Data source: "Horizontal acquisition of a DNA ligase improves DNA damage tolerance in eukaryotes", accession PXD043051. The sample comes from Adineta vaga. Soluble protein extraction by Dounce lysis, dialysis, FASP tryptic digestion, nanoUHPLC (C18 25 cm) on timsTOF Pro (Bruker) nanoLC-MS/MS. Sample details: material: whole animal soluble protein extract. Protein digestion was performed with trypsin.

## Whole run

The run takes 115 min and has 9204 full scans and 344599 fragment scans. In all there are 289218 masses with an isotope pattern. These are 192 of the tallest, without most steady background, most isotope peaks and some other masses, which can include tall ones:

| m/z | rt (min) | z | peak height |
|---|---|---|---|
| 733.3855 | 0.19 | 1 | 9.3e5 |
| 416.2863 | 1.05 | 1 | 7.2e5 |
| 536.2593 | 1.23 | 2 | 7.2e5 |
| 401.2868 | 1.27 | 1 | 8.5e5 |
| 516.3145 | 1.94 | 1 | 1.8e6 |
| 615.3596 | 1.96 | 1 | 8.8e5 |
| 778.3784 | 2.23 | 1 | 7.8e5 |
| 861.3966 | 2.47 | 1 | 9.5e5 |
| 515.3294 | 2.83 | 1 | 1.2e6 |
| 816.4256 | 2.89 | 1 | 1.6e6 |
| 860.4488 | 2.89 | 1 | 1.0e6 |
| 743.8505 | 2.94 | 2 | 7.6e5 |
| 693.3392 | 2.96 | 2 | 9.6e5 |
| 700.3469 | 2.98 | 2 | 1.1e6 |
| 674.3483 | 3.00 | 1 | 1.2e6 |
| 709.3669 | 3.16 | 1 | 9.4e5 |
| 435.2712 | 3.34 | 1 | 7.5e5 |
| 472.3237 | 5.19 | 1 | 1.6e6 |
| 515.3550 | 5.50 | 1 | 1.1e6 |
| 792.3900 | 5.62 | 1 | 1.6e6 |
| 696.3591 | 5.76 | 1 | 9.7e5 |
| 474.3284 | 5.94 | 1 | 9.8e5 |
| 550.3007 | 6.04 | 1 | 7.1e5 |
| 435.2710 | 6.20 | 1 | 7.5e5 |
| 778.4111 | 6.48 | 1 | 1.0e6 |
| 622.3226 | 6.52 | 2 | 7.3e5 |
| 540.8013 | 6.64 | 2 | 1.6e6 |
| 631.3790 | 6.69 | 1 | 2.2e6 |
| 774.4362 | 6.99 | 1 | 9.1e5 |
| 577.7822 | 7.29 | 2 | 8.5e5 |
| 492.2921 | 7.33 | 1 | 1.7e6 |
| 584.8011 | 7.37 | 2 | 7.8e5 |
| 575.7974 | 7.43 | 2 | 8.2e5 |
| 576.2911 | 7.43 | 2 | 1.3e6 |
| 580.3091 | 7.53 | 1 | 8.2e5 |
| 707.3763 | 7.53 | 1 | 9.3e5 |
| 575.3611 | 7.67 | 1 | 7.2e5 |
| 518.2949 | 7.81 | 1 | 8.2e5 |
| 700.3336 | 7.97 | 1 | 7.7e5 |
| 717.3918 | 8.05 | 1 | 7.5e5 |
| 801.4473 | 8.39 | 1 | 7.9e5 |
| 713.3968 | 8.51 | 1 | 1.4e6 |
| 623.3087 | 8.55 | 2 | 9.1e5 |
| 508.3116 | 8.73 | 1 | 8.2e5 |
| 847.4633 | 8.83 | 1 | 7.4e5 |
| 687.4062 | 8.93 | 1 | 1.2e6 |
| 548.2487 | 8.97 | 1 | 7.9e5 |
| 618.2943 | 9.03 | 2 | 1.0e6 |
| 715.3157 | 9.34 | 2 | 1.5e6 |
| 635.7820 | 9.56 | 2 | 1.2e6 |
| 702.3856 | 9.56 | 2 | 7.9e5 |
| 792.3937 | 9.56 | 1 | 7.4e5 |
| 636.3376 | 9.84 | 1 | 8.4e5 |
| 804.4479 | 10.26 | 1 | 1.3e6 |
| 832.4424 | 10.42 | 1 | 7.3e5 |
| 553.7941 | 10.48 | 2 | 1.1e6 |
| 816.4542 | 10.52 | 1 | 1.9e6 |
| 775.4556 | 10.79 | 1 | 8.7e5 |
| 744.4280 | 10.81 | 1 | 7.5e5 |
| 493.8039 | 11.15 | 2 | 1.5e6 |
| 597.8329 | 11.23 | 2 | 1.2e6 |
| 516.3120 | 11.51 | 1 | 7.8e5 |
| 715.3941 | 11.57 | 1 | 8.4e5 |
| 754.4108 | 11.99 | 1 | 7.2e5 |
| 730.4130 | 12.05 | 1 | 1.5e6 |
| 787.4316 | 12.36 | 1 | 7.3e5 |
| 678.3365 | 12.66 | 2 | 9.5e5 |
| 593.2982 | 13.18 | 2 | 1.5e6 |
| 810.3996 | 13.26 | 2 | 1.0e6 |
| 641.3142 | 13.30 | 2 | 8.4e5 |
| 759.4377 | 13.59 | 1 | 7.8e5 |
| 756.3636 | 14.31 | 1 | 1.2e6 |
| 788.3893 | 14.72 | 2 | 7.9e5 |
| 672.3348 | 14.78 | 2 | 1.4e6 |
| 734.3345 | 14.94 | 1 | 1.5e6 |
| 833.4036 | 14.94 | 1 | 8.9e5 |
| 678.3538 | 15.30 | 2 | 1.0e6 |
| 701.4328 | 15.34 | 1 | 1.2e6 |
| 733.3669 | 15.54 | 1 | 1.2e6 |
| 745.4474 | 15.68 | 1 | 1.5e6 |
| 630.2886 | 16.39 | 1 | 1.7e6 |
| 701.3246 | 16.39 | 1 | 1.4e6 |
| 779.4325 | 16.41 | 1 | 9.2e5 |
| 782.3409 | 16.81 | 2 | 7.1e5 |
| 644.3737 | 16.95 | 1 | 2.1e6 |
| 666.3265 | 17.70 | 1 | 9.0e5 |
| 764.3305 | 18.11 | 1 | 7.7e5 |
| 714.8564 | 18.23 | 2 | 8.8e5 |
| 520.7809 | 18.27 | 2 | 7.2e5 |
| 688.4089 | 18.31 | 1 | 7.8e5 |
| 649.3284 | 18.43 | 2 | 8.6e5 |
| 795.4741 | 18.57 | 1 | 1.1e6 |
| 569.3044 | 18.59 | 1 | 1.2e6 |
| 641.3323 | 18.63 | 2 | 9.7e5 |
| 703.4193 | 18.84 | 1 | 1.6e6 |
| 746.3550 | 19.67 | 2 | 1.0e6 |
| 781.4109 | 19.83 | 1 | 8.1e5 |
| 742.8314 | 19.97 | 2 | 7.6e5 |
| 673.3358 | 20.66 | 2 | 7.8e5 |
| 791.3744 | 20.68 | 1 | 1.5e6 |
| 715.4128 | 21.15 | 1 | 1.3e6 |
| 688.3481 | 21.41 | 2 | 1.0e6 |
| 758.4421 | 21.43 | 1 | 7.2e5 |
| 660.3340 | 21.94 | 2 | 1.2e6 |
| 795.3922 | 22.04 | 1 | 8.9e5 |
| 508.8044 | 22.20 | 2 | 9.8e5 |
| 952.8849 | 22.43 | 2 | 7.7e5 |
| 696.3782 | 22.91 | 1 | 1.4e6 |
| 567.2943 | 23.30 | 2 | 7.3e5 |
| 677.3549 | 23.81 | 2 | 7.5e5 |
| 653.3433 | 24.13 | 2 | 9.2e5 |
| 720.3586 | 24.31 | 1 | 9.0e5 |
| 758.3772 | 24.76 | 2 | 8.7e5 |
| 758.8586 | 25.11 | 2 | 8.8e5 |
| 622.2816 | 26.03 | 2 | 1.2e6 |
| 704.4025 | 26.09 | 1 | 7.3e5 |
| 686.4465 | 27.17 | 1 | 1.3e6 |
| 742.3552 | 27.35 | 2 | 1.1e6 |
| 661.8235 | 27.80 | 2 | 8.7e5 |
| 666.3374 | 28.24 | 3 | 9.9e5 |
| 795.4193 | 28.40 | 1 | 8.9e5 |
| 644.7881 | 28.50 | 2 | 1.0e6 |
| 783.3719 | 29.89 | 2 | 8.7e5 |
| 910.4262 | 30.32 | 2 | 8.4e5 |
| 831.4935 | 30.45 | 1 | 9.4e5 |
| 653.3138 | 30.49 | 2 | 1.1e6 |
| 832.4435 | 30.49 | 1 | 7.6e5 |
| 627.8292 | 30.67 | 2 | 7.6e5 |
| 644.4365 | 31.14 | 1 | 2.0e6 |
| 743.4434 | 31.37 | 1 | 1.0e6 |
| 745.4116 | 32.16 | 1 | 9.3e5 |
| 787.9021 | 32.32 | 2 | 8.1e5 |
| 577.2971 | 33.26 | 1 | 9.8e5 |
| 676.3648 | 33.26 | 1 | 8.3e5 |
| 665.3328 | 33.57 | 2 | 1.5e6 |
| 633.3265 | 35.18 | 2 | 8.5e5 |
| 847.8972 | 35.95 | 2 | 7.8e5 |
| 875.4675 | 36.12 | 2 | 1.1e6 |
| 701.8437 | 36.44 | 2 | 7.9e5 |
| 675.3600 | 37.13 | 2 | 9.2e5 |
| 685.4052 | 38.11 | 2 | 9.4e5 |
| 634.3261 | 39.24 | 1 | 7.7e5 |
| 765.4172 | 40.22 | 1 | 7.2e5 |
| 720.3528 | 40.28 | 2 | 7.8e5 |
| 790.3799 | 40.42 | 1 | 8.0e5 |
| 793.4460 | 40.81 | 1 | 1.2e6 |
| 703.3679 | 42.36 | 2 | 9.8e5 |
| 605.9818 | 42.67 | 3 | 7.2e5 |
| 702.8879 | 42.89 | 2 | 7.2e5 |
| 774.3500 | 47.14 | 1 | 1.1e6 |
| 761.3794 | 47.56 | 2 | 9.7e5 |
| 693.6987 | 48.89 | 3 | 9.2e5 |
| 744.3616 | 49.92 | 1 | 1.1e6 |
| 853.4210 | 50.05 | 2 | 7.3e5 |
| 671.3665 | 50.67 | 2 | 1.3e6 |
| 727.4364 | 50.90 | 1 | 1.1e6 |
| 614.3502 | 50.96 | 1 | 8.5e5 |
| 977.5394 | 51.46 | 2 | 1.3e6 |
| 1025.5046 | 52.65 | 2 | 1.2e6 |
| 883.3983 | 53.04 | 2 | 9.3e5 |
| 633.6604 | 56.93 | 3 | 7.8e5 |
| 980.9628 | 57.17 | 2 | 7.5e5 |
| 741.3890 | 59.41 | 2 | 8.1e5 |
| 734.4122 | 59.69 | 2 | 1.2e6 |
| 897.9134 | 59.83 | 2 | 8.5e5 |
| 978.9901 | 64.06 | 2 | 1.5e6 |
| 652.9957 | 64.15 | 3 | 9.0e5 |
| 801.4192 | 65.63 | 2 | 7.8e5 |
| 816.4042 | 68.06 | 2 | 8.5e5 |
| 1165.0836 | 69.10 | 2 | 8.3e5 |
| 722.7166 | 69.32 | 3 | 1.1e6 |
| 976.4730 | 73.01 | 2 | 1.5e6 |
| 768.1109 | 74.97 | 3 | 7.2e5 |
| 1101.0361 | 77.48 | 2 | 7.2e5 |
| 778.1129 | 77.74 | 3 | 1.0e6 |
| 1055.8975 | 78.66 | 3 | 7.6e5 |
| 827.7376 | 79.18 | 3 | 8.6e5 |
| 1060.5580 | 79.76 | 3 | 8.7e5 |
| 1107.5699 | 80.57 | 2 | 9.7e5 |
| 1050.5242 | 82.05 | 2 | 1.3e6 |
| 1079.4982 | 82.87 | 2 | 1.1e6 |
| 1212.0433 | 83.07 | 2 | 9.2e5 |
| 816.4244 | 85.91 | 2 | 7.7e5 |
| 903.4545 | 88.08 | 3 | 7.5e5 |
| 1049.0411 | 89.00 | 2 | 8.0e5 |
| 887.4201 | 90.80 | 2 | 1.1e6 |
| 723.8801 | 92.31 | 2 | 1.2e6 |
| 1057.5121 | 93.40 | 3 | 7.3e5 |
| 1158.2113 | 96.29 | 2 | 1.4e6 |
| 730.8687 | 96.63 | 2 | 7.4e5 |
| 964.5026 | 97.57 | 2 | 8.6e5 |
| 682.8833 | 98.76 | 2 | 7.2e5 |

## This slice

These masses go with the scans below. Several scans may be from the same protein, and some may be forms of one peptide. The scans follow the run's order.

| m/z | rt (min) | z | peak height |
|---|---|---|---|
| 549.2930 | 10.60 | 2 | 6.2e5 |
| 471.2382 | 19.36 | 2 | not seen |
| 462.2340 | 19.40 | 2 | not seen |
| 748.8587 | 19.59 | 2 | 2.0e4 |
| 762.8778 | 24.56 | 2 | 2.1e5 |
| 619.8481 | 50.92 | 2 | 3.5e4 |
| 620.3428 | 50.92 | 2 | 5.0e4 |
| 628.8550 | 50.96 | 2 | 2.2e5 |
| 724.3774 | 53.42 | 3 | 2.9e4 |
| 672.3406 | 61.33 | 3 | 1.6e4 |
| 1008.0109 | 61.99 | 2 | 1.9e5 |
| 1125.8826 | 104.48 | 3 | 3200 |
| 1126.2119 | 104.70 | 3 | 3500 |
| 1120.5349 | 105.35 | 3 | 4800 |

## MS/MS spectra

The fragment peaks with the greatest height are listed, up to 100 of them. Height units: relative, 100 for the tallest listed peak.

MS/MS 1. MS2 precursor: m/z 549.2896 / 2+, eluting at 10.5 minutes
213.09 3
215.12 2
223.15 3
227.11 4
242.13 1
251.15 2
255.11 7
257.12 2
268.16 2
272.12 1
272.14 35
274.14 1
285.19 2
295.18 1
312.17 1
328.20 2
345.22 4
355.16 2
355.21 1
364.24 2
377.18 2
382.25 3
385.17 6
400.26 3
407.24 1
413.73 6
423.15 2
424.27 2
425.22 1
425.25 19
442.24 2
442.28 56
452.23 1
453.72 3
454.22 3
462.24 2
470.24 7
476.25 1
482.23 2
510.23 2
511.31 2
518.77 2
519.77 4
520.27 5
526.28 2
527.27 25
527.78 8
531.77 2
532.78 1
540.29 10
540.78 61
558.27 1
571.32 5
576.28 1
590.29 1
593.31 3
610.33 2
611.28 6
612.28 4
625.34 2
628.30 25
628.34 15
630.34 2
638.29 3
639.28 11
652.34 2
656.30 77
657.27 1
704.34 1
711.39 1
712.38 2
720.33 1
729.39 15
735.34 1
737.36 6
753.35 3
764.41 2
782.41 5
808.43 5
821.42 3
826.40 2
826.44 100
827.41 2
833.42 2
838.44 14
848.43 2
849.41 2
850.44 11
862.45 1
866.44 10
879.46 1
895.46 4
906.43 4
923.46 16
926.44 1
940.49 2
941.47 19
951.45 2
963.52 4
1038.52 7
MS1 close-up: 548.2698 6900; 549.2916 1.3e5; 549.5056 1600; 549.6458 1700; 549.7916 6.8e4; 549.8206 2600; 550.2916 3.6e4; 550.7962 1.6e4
Peak annotations: 345.22 y3 +LGR, 442.28 y4 +P, 571.32 y5 +E, 628.34 y6 +G, 729.39 y7 +T, 826.44 y8 +P, 413.73 y8^2, 941.47 y9 +D, 272.14 b2 +RD, 470.24 b4 +PT, 527.27 b5 +G, 656.30 b6 +E, 753.35 b7 +P, 377.18 b7^2, 866.44 b8 +L, 923.46 b9 +G, 462.24 b9^2, 215.12 y2-NH3, 328.20 y3-NH3, 424.27 y4-H2O, 425.25 y4-NH3, 610.33 y6-H2O, 711.39 y7-H2O, 808.43 y8-H2O, 255.11 b2-NH3, 452.23 b4-H2O, 510.23 b5-NH3, 638.29 b6-H2O, 639.28 b6-NH3, 735.34 b7-H2O, 848.43 b8-H2O, 849.41 b8-NH3, 906.43 b9-NH3, 453.72 b9-NH3^2, 442.24 a4, 628.30 a6, 838.44 a8, 895.46 a9, 540.29 prec-H2O^2, 540.78 prec-NH3^2, 213.09 internal DP, 268.16 internal PLG, 385.17 internal PTGE, 454.22 b9-NH3^2 iso1
Peptide matches:
#1 RDPTGEPLGR, probability 0.99
Protein: Hsp82 (B3G3X7, Adineta vaga)

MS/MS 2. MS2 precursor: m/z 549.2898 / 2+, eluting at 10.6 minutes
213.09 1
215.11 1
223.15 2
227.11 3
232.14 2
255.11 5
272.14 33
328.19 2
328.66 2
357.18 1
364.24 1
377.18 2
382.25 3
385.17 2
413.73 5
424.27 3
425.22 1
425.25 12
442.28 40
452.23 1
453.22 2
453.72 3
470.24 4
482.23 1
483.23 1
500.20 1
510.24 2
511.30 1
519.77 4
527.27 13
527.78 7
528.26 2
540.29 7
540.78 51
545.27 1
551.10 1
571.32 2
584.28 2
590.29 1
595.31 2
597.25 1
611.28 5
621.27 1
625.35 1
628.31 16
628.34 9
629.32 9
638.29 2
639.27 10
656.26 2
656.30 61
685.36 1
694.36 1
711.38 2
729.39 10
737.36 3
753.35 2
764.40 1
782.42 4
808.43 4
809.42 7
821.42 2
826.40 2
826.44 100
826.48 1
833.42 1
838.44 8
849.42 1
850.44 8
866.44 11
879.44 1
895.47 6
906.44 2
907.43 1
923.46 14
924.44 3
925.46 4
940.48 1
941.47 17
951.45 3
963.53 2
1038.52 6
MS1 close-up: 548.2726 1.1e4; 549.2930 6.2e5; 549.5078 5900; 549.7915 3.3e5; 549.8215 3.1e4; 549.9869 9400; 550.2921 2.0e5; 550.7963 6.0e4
The same precursor as scan 1 and at about the same time. The peaks in common include scan 1's b9, y4, y5, y6, y7, y8, y8^2 and y9.
Peak annotations: 232.14 y2 +GR, 442.28 y4 +PL, 571.32 y5 +E, 628.34 y6 +G, 729.39 y7 +T, 826.44 y8 +P, 413.73 y8^2, 941.47 y9 +D, 272.14 b2 +RD, 470.24 b4 +PT, 656.30 b6 +GE, 328.66 b6^2, 753.35 b7 +P, 377.18 b7^2, 866.44 b8 +L, 923.46 b9 +G, 215.11 y2-NH3, 328.19 y3-NH3, 424.27 y4-H2O, 425.25 y4-NH3, 711.38 y7-H2O, 808.43 y8-H2O, 809.42 y8-NH3, 924.44 y9-NH3, 255.11 b2-NH3, 452.23 b4-H2O, 453.22 b4-NH3, 510.24 b5-NH3, 638.29 b6-H2O, 639.27 b6-NH3, 849.42 b8-NH3, 425.22 b8-NH3^2, 906.44 b9-NH3, 453.72 b9-NH3^2, 628.31 a6, 838.44 a8, 895.47 a9, 540.29 prec-H2O^2, 540.78 prec-NH3^2, 213.09 internal DP, 385.17 internal PTGE, 595.31 internal PTGEPL
Peptide matches:
#1 RDPTGEPLGR, probability 0.99
Protein: Hsp82 (B3G3X7, Adineta vaga)

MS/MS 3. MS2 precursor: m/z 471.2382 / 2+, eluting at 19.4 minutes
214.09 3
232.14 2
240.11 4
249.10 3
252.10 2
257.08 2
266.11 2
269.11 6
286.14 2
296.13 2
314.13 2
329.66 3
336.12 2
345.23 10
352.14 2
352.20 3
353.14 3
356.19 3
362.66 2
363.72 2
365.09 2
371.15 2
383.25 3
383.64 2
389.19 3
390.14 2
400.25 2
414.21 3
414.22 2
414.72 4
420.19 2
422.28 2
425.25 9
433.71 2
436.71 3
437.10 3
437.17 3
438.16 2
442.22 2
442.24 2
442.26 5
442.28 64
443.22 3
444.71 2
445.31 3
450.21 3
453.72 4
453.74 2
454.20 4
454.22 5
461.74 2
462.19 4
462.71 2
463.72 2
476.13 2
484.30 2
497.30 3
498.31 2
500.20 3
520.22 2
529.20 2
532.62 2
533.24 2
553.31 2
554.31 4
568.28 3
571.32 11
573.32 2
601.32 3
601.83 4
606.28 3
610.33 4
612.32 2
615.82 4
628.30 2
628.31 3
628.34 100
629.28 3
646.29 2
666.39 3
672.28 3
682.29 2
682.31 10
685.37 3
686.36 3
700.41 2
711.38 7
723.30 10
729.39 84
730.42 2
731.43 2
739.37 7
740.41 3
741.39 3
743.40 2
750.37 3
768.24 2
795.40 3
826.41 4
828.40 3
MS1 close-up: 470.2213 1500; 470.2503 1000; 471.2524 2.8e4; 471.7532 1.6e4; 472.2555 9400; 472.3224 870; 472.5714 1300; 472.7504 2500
Relative to scan 1, the neutral mass is about 156.10 Da lighter. Shared peaks include scan 1's y3, y4, y5, y6 and y7. Moved by the same mass: scan 1's b4 to 314.13 (b3 here), b6 to 500.20 (b5 here).
Peak annotations: 232.14 y2 +GR, 345.23 y3 +L, 442.28 y4 +P, 571.32 y5 +E, 628.34 y6 +G, 729.39 y7 +T, 314.13 b3 +DPT, 371.15 b4 +G, 500.20 b5 +E, 425.25 y4-NH3, 553.31 y5-H2O, 610.33 y6-H2O, 711.38 y7-H2O, 356.19 y7-H2O^2, 296.13 b3-H2O, 353.14 b4-H2O, 286.14 a3
Peptide matches:
#1 DPTGEPLGR, probability 0.99
Protein: Hsp82 (B3G3X7, Adineta vaga)

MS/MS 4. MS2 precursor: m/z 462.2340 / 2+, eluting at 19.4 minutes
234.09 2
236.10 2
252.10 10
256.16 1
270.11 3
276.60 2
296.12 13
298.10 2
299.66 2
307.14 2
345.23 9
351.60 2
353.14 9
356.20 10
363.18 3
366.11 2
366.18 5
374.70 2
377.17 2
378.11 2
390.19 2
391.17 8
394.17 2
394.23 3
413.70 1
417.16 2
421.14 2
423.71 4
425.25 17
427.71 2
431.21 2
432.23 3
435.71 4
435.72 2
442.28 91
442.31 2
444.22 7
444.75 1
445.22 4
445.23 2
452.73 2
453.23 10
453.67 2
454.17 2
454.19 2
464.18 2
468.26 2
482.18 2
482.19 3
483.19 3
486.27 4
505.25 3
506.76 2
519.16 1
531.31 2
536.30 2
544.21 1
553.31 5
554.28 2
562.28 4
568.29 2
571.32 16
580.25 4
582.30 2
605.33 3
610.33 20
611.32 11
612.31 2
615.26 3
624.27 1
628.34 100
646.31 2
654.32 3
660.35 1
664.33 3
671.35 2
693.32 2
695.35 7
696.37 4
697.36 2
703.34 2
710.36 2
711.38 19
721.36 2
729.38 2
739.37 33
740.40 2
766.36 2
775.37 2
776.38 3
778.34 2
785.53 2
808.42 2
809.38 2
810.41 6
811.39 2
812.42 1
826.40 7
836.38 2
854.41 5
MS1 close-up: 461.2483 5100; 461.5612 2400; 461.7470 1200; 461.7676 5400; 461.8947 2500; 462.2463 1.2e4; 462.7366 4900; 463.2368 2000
Relative to scan 3, the neutral mass is about 18.01 Da lighter. The peaks in common include scan 3's y3, y4, y5 and y6. Shifted by that mass: that scan's b3 to 296.12, b4 to 353.14, b5 to 482.19, y7 to 711.38.
Peak annotations: 345.23 y3 +LGR, 442.28 y4 +P, 571.32 y5 +E, 628.34 y6 +G, 711.38 y7 +T(-18.01), 356.20 y7^2, 808.42 y8 +P, 296.12 b3 +DPT(-18.01), 353.14 b4 +G, 482.19 b5 +E, 425.25 y4-NH3, 553.31 y5-H2O, 610.33 y6-H2O, 611.32 y6-NH3, 464.18 b5-H2O, 454.19 a5, 453.23 prec-H2O^2, 252.10 internal T(-18.01)GE-H2O, 270.11 internal T(-18.01)GE
Peptide matches:
#1 DPT(-18.01)GEPLGR, probability 0.85
Protein: Hsp82 (B3G3X7, Adineta vaga)

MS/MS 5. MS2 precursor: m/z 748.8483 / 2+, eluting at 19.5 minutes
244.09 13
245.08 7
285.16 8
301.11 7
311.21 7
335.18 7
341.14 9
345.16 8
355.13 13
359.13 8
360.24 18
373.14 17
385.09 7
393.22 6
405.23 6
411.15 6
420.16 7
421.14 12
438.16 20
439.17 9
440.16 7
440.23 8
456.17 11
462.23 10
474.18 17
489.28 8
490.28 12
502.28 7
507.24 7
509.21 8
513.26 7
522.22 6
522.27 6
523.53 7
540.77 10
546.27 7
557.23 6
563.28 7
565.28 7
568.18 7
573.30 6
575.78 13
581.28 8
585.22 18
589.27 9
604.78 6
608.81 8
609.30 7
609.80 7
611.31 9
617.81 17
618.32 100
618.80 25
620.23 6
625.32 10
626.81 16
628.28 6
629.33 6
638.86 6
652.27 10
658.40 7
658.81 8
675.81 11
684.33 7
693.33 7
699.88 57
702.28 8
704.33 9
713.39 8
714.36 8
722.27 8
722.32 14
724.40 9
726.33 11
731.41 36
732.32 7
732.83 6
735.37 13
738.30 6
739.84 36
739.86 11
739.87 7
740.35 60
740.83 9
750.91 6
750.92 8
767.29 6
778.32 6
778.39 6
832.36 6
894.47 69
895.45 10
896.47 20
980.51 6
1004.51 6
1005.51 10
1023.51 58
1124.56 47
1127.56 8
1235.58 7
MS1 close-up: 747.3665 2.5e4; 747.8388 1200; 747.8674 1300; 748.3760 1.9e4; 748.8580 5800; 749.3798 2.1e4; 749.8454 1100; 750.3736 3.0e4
Peak annotations: 360.24 y2 +K(+57.02)R, 489.28 y3 +E, 618.32 y4 +E, 731.41 y5 +L, 894.47 y6 +Y, 1023.51 y7 +E, 1124.56 y8 +T, 626.81 y9^2 +Q, 684.33 y10^2 +D, 245.08 b2 +ED, 373.14 b3 +Q, 474.18 b4 +T, 713.39 y5-H2O, 1005.51 y7-H2O, 1235.58 y9-NH3, 617.81 y9-H2O^2, 675.81 y10-NH3^2, 355.13 b3-H2O, 456.17 b4-H2O, 585.22 b5-H2O, 739.84 prec-H2O^2, 244.09 internal DQ, 522.22 internal QTEY, 740.35 prec-H2O^2 iso1
Peptide matches:
#1 EDQTEYLEEK(+57.02)R, probability 0.75
Protein: Hsp82 (B3G3X7, Adineta vaga), if the peptide is right

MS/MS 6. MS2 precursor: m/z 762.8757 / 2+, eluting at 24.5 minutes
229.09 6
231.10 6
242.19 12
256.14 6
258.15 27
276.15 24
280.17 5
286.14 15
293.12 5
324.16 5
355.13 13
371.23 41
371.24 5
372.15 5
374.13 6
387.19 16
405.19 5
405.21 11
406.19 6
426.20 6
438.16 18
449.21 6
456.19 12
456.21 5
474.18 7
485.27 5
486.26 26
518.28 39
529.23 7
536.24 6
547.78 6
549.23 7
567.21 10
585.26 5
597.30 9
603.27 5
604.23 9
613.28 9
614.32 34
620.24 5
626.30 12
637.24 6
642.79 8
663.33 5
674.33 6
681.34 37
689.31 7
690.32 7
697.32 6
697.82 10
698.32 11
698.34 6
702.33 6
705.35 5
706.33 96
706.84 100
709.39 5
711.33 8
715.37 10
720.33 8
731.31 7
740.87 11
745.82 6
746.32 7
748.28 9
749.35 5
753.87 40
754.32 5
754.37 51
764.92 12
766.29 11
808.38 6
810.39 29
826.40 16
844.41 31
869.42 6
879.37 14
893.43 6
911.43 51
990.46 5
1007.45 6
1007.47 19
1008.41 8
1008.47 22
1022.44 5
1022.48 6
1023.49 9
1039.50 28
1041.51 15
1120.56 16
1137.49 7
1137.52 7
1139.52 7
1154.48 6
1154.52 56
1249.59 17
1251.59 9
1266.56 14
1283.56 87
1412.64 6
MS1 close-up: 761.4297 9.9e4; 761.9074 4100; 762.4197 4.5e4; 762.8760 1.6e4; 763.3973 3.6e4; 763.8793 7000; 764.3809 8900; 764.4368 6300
Peak annotations: 276.15 y2 +EK, 405.19 y3 +E, 518.28 y4 +L, 681.34 y5 +Y, 810.39 y6 +E, 911.43 y7 +T, 1039.50 y8 +Q, 1154.52 y9 +D, 1283.56 y10 +E, 706.33 y11^2 +K, 242.19 b2 +LK, 371.23 b3 +E, 486.26 b4 +D, 614.32 b5 +Q, 715.37 b6 +T, 844.41 b7 +E, 1007.47 b8 +Y, 1120.56 b9 +L, 1249.59 b10 +E, 258.15 y2-H2O, 387.19 y3-H2O, 663.33 y5-H2O, 893.43 y7-H2O, 1022.48 y8-NH3, 1137.49 y9-NH3, 697.32 y11-H2O^2, 697.82 y11-NH3^2, 597.30 b5-NH3, 698.34 b6-NH3, 826.40 b7-H2O, 753.87 prec-H2O^2, 754.37 prec-NH3^2, 231.10 internal TE, 406.19 internal EYL, 474.18 internal EDQT, 698.32 y11-NH3^2 iso1, 706.84 y11^2 iso1, 1008.47 b8 iso1
Peptide matches:
#1 LKEDQTEYLEEK, probability 0.99
Protein: Hsp82 (B3G3X7, Adineta vaga)

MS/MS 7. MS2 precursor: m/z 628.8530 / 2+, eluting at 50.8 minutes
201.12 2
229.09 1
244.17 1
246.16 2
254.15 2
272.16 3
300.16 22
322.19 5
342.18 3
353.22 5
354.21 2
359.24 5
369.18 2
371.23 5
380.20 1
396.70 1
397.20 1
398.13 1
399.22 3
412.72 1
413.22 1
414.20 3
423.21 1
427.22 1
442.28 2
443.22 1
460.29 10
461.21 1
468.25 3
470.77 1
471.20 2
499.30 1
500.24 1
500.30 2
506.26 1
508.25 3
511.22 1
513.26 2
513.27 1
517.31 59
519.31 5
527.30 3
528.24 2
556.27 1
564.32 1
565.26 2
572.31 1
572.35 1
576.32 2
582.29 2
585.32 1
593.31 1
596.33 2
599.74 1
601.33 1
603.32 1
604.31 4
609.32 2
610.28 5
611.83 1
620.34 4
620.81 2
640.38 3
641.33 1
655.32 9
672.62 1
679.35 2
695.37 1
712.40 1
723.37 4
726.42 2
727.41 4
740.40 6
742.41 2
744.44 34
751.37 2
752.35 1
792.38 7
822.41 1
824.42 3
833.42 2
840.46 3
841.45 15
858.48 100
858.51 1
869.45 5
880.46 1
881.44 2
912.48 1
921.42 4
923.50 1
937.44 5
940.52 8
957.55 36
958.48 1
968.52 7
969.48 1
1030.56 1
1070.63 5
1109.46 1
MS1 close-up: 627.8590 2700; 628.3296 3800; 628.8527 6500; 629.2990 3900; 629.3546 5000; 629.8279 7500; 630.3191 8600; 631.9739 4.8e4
Peak annotations: 246.16 y2 +AR, 359.24 y3 +I, 460.29 y4 +T, 517.31 y5 +G, 744.44 y7 +NL, 858.48 y8 +N, 957.55 y9 +V, 1070.63 y10 +L, 300.16 b3 +ADL, 399.22 b4 +V, 740.40 b7 +NNL, 499.30 y5-H2O, 726.42 y7-H2O, 727.41 y7-NH3, 840.46 y8-H2O, 841.45 y8-NH3, 940.52 y9-NH3, 527.30 y10-NH3^2, 610.28 b6-NH3, 723.37 b7-NH3, 880.46 b9-H2O, 881.44 b9-NH3, 272.16 a3, 371.23 a4, 712.40 a7, 620.34 prec-NH3^2, 229.09 internal NN, 342.18 internal NNL
Peptide matches:
#1 ADLVNNLGTIAR, probability 0.99
Protein: Hsp82 (B3G3X7, Adineta vaga)

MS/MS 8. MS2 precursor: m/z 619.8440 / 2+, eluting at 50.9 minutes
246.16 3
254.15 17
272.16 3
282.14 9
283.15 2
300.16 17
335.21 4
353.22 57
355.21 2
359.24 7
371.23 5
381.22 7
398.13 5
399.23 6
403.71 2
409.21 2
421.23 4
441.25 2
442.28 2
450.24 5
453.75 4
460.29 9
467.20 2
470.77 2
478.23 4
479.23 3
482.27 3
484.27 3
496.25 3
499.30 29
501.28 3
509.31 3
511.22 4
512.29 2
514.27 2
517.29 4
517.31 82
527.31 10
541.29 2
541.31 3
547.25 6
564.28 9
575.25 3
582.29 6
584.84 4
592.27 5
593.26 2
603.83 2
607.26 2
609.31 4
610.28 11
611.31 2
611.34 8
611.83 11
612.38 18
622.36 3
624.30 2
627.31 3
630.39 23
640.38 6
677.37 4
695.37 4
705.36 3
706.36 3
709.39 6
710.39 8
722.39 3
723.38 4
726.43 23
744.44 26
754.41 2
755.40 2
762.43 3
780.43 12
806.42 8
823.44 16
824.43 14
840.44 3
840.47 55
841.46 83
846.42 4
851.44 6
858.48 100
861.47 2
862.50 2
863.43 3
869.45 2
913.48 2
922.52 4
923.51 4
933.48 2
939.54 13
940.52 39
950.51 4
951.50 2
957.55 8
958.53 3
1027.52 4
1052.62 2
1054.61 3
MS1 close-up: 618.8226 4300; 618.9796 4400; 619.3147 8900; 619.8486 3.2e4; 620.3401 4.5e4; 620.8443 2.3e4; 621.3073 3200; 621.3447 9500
Peak annotations: none
Peptide matches: none found

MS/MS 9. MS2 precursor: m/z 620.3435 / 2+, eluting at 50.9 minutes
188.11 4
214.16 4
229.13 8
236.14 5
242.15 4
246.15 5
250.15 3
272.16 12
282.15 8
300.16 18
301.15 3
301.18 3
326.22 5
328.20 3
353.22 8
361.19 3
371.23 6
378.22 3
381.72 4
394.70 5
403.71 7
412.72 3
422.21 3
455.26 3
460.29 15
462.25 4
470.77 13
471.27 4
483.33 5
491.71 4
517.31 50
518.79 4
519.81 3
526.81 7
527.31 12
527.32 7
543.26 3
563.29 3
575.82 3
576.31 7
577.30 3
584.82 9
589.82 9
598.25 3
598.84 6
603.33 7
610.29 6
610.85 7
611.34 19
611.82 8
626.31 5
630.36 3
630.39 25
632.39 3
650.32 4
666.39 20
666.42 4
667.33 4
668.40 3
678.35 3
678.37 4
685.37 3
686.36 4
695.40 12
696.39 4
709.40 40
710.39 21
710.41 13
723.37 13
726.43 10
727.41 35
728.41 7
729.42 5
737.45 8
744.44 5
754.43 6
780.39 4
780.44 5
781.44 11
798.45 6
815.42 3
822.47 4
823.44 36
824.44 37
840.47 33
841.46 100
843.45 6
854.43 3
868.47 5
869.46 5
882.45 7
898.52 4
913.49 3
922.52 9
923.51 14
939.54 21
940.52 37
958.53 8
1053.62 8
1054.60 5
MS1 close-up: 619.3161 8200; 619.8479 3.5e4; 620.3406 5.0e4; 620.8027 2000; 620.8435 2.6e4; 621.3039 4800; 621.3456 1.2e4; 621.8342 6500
Relative to scan 7, the neutral mass is about 17.02 Da lighter. Shared peaks include that scan's b3, y4 and y5. Moved by the same mass: scan 7's b7 to 723.37, y7 to 727.41, y8 to 841.46, y9 to 940.52, y10 to 1053.62.
Peak annotations: 460.29 y4, 517.31 y5 +G, 630.39 y6 +L, 727.41 y7 +N(-17.03), 841.46 y8 +N, 940.52 y9 +V, 470.77 y9^2, 1053.62 y10 +L, 527.31 y10^2, 584.82 y11^2 +D, 300.16 b3 +ADL, 610.29 b6 +VNN(-17.03), 723.37 b7 +L, 780.39 b8 +G, 229.13 y2-NH3, 709.40 y7-H2O, 710.39 y7-NH3, 823.44 y8-H2O, 824.44 y8-NH3, 412.72 y8-NH3^2, 922.52 y9-H2O, 462.25 y9-NH3^2, 518.79 y10-NH3^2, 575.82 y11-H2O^2, 576.31 y11-NH3^2, 282.15 b3-H2O, 272.16 a3, 611.34 prec-H2O^2, 611.82 prec-NH3^2
Peptide matches:
#1 ADLVNN(-17.03)LGTIAR, probability 0.70
Protein: Hsp82 (B3G3X7, Adineta vaga), if the peptide is right

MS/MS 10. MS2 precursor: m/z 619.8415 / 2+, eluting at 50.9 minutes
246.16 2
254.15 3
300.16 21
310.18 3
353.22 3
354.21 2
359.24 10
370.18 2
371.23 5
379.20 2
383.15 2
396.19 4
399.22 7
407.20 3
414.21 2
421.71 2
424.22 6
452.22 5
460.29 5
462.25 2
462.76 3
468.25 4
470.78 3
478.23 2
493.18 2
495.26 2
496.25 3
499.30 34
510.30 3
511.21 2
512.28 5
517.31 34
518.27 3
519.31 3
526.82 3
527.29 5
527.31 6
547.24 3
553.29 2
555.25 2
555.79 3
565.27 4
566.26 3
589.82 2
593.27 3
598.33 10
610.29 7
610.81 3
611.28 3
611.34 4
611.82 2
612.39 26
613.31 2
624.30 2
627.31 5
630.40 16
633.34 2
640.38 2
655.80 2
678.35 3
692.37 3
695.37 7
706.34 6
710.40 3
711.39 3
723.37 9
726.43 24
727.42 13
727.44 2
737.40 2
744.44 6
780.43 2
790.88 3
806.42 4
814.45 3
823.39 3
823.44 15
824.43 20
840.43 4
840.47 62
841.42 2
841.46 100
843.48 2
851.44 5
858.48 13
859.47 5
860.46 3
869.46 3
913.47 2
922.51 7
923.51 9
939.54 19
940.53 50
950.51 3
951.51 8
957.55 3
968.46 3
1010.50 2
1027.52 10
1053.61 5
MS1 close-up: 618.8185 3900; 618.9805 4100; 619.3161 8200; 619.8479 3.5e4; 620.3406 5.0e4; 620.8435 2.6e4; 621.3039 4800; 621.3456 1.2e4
Peak annotations: none
Peptide matches: no confident match

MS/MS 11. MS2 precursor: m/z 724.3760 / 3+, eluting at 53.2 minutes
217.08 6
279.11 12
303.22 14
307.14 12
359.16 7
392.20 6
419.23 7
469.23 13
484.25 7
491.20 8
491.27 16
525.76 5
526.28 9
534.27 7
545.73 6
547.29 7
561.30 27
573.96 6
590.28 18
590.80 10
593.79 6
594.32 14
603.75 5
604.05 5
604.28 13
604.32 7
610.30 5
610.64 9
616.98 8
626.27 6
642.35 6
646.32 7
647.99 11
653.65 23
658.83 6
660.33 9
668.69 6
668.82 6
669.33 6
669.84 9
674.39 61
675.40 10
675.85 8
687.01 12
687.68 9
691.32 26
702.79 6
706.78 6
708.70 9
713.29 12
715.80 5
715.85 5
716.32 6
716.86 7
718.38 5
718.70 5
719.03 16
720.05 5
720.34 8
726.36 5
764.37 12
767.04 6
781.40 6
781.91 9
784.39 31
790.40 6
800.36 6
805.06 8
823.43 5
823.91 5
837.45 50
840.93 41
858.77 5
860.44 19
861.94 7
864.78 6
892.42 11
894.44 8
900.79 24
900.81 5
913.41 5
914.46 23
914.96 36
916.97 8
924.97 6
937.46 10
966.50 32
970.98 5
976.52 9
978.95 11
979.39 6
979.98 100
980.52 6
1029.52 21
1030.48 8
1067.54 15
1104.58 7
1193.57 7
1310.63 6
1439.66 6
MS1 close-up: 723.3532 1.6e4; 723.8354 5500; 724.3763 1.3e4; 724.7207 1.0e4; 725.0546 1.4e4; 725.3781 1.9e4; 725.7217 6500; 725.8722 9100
Peak annotations: 303.22 y2 +KR, 561.30 y4 +EE, 674.39 y5 +L, 837.45 y6 +Y, 419.23 y6^2, 966.50 y7 +E, 1067.54 y8 +T, 534.27 y8^2, 1310.63 y10 +DQ, 1439.66 y11 +E, 720.34 y11^2, 784.39 y12^2 +K, 840.93 y13^2 +L, 914.46 y14^2 +F, 979.98 y15^2 +M, 1029.52 y16^2 +V, 491.27 b4, 976.52 b8, 1104.58 b9 +Q, 525.76 y8-NH3^2, 970.98 y15-H2O^2, 594.32 b10-H2O^2, 658.83 b11-H2O^2, 718.38 prec-H2O^3, 718.70 prec-NH3^3, 359.16 internal QTE, 392.20 internal MFL, 914.96 y14^2 iso1
Peptide matches:
#1 IVMFLKEDQTEYLEEKR, probability 0.99
Protein: Hsp82 (B3G3X7, Adineta vaga)

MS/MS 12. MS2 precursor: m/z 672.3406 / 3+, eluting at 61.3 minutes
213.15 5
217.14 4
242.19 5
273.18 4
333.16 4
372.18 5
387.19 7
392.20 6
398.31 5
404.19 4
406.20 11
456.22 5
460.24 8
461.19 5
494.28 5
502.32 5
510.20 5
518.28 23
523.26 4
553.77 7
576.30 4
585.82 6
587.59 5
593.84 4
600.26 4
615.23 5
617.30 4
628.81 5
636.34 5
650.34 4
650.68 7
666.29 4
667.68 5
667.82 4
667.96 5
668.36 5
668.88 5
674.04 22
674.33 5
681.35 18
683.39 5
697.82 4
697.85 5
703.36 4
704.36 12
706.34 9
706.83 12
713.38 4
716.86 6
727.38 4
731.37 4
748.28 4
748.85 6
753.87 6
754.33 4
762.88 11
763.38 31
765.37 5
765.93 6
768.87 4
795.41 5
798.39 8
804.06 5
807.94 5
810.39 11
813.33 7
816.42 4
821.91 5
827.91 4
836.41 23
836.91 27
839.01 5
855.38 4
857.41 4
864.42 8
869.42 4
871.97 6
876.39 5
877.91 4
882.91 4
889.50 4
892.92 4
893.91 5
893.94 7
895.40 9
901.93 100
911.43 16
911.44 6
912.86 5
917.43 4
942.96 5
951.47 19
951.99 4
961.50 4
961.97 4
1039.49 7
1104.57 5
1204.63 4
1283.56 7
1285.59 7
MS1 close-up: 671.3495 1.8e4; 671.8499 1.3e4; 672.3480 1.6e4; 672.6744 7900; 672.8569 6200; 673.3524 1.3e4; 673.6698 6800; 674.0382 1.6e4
Against scan 11, this peptide measures about 156.11 Da lighter. Shared peaks include that scan's b9. Shifted by that mass, divided by the ion's charge: scan 11's y5 to 518.28 (y4 here), y6 to 681.35 (y5 here), y7 to 810.39 (y6 here), y8 to 911.44 (y7 here), y8^2 to 456.22 (y7^2 here).
Peak annotations: 518.28 y4, 681.35 y5 +Y, 810.39 y6 +E, 911.44 y7 +T, 456.22 y7^2, 1039.49 y8 +Q, 1283.56 y10 +ED, 706.34 y11^2 +K, 762.88 y12^2 +L, 836.41 y13^2 +F, 901.93 y14^2 +M, 951.47 y15^2 +V, 1104.57 b9, 387.19 y3-H2O, 697.82 y11-NH3^2, 753.87 y12-H2O^2, 892.92 y14-H2O^2, 942.96 y15-NH3^2, 406.20 internal EYL, 706.83 y11^2 iso1, 836.91 y13^2 iso1
Peptide matches:
#1 IVMFLKEDQTEYLEEK, probability 0.99
Protein: Hsp82 (B3G3X7, Adineta vaga)

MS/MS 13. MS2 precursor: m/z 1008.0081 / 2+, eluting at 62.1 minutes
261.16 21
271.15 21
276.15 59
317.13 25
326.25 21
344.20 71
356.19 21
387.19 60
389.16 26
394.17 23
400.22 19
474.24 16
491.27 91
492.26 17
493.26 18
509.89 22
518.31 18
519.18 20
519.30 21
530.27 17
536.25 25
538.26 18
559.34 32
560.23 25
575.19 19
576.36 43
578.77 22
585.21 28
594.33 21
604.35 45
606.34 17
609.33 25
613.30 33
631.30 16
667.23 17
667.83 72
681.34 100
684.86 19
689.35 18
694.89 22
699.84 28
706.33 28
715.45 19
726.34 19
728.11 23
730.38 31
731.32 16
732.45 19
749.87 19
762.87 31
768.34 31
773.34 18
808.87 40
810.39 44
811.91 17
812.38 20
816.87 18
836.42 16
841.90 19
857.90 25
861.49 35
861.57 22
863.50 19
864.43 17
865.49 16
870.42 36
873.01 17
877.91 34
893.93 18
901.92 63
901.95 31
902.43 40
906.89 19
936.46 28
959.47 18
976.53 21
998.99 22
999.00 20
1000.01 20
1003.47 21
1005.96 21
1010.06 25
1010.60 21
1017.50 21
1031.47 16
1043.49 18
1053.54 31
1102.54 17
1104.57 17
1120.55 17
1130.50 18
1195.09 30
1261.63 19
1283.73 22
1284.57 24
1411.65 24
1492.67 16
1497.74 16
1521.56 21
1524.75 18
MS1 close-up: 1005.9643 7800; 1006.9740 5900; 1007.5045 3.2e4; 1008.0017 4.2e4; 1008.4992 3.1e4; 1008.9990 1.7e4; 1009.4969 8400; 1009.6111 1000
Same neutral mass as scan 12, at another charge. Shared peaks include scan 12's b9, y5, y6, y11^2, y12^2, y13^2 and y14^2.
Peak annotations: 276.15 y2 +EK, 681.34 y5 +YLE, 810.39 y6 +E, 1411.65 y11, 706.33 y11^2, 1524.75 y12 +L, 762.87 y12^2, 836.42 y13^2 +F, 901.92 y14^2 +M, 344.20 b3 +IVM, 491.27 b4 +F, 604.35 b5 +L, 732.45 b6 +K, 861.49 b7 +E, 976.53 b8 +D, 1104.57 b9 +Q, 667.83 b11^2 +TE, 1497.74 b12 +Y, 870.42 b14^2 +LE, 387.19 y3-H2O, 959.47 b8-NH3, 999.00 prec-H2O^2
Peptide matches:
#1 IVMFLKEDQTEYLEEK, probability 0.99
Protein: Hsp82 (B3G3X7, Adineta vaga)

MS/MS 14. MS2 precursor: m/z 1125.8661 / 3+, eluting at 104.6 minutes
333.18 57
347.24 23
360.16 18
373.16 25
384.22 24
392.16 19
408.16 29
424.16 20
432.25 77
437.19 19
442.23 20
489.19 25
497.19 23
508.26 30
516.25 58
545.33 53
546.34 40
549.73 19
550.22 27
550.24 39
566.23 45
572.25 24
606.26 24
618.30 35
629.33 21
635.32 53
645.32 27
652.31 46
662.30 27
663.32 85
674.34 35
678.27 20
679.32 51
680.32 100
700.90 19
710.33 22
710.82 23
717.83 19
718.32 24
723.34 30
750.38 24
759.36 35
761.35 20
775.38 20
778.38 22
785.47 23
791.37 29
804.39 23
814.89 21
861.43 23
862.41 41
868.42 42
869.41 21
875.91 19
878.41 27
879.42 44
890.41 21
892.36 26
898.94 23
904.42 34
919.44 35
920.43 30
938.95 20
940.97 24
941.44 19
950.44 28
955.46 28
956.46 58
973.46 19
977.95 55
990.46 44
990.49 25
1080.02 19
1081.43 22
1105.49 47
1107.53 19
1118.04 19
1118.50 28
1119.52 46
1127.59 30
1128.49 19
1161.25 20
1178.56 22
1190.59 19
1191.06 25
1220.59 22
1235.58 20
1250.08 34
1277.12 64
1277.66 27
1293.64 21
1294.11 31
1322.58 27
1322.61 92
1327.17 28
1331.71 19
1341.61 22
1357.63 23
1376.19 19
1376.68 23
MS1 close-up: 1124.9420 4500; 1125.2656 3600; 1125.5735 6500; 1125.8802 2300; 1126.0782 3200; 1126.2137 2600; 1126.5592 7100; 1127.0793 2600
Peak annotations: 333.18 y3 +ADK, 432.25 y4 +V, 545.33 y5 +L, 868.42 y7 +C(+57.02)Y, 955.46 y8 +S, 1118.50 y9 +Y, 1322.61 y11 +GF, 550.24 b5, 663.32 b6 +L, 791.37 b7 +Q, 862.41 b8 +A, 919.44 b9 +G, 990.46 b10 +A, 1105.49 b11 +D, 804.39 y14-H2O^2, 1220.59 y22-NH3^2, 645.32 b6-H2O, 973.46 b10-NH3, 635.32 a6, 384.22 internal ALQA, 408.16 internal FME, 437.19 internal C(+57.02)YL, 442.23 internal EALQ
Peptide matches:
#1 AFMEALQAGADISM(+15.99)IGQFGVGFYSC(+57.02)YLVADK, probability 0.90
Protein: Hsp82 (B3G3X7, Adineta vaga)

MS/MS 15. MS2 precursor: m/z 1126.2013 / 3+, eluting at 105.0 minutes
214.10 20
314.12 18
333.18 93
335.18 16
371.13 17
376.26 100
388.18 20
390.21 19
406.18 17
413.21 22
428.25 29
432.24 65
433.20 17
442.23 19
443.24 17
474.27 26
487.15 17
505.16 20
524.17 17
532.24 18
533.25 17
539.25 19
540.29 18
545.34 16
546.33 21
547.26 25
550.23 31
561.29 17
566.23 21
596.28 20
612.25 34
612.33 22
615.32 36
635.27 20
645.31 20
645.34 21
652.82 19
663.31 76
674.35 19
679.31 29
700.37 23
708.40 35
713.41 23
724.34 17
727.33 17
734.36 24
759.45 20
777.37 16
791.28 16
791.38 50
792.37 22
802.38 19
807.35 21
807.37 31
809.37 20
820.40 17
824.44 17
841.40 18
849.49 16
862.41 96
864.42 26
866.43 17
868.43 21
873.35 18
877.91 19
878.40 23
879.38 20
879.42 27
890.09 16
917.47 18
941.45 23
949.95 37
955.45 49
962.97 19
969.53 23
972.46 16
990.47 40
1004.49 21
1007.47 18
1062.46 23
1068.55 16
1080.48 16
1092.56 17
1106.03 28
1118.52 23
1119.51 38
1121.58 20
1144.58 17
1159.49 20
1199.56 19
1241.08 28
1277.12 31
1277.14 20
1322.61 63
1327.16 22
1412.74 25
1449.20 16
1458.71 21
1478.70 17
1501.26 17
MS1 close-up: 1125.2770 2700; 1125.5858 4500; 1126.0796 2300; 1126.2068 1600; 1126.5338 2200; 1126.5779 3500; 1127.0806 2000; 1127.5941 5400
Peak annotations: 333.18 y3 +ADK, 432.24 y4 +V, 545.34 y5 +L, 708.40 y6 +Y, 868.43 y7 +C(+57.02), 955.45 y8 +S, 1118.52 y9 +Y, 1322.61 y11 +GF, 1478.70 y13 +GV, 1449.20 y27^2, 550.23 b5, 663.31 b6 +L, 791.38 b7 +Q, 862.41 b8 +A, 990.47 b10 +GA, 645.31 b6-H2O, 972.46 b10-H2O, 442.23 internal EALQ, 546.33 y5 iso1, 1119.51 y9 iso1
Peptide matches:
#1 AFMEALQAGADISM(+15.99)IGQFGVGFYSC(+57.02)YLVADK picked at isotope +1, probability 0.85
Protein: Hsp82 (B3G3X7, Adineta vaga)

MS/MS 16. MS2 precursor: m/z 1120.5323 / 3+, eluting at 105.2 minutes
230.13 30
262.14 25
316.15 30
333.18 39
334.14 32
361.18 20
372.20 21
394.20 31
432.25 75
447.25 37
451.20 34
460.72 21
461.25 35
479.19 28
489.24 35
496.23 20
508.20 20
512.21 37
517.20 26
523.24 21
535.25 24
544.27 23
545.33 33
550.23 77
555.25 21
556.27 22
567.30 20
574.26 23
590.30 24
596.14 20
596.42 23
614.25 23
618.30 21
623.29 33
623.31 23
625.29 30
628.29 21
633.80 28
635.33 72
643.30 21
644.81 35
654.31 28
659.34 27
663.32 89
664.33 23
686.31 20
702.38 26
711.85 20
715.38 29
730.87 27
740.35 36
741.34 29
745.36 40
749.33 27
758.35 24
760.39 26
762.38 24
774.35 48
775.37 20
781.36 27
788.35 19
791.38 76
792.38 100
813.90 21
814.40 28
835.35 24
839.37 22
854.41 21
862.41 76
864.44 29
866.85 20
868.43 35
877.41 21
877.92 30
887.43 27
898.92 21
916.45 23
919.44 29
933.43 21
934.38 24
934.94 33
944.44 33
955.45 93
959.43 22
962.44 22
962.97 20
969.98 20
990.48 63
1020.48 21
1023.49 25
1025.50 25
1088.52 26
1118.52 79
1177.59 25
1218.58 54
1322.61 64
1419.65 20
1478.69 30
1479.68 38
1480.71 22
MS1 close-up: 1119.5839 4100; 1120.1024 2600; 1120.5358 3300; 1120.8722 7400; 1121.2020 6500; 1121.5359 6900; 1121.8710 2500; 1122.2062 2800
Against scan 14, the neutral mass is about 16.00 Da lighter. Shared peaks include that scan's b10, y3, y4, y5, y7, y8, y9 and y11.
Peak annotations: 262.14 y2 +DK, 333.18 y3 +A, 432.25 y4 +V, 545.33 y5 +L, 868.43 y7 +C(+57.02)Y, 955.45 y8 +S, 1118.52 y9 +Y, 1322.61 y11 +GF, 1478.69 y13 +GV, 877.41 y15^2 +QF, 479.19 b4, 550.23 b5 +A, 663.32 b6 +L, 791.38 b7 +Q, 862.41 b8 +A, 919.44 b9 +G, 990.48 b10 +A, 1218.58 b12 +DI, 316.15 y3-NH3, 774.35 b7-NH3, 451.20 a4, 635.33 a6, 877.92 y15^2 iso1, 1479.68 y13 iso1
Peptide matches:
#1 AFMEALQAGADISMIGQFGVGFYSC(+57.02)YLVADK, probability 0.99
Protein: Hsp82 (B3G3X7, Adineta vaga)

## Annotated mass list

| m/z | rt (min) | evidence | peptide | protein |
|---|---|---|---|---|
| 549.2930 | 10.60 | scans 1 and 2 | RDPTGEPLGR | Hsp82 (B3G3X7) |
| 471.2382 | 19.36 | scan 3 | DPTGEPLGR | Hsp82 (B3G3X7) |
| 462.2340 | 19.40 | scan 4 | DPT(-18.01)GEPLGR | Hsp82 (B3G3X7) |
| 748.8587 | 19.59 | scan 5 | EDQTEYLEEK(+57.02)R (uncertain) | Hsp82 (B3G3X7), if the peptide is right |
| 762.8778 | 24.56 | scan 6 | LKEDQTEYLEEK | Hsp82 (B3G3X7) |
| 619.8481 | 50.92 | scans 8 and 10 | unknown | - |
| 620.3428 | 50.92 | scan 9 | ADLVNN(-17.03)LGTIAR (uncertain) | Hsp82 (B3G3X7), if the peptide is right |
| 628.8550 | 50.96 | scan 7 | ADLVNNLGTIAR | Hsp82 (B3G3X7) |
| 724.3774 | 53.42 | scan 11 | IVMFLKEDQTEYLEEKR | Hsp82 (B3G3X7) |
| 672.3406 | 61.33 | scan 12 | IVMFLKEDQTEYLEEK | Hsp82 (B3G3X7) |
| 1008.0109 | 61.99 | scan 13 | IVMFLKEDQTEYLEEK | Hsp82 (B3G3X7) |
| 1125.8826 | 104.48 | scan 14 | AFMEALQAGADISM(+15.99)IGQFGVGFYSC(+57.02)YLVADK | Hsp82 (B3G3X7) |
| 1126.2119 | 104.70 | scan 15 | AFMEALQAGADISM(+15.99)IGQFGVGFYSC(+57.02)YLVADK picked at isotope +1 | Hsp82 (B3G3X7) |
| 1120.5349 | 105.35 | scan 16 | AFMEALQAGADISMIGQFGVGFYSC(+57.02)YLVADK | Hsp82 (B3G3X7) |

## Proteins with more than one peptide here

- Scans 1, 2, 3, 4, 6, 7, 11, 12, 13, 14, 15 and 16: 7 peptides of Hsp82 (B3G3X7, Adineta vaga). These scans cover residues 96-107, 112-142, 169-178 and 182-198 of its 734 residues. Scans 5 and 9 may belong here too.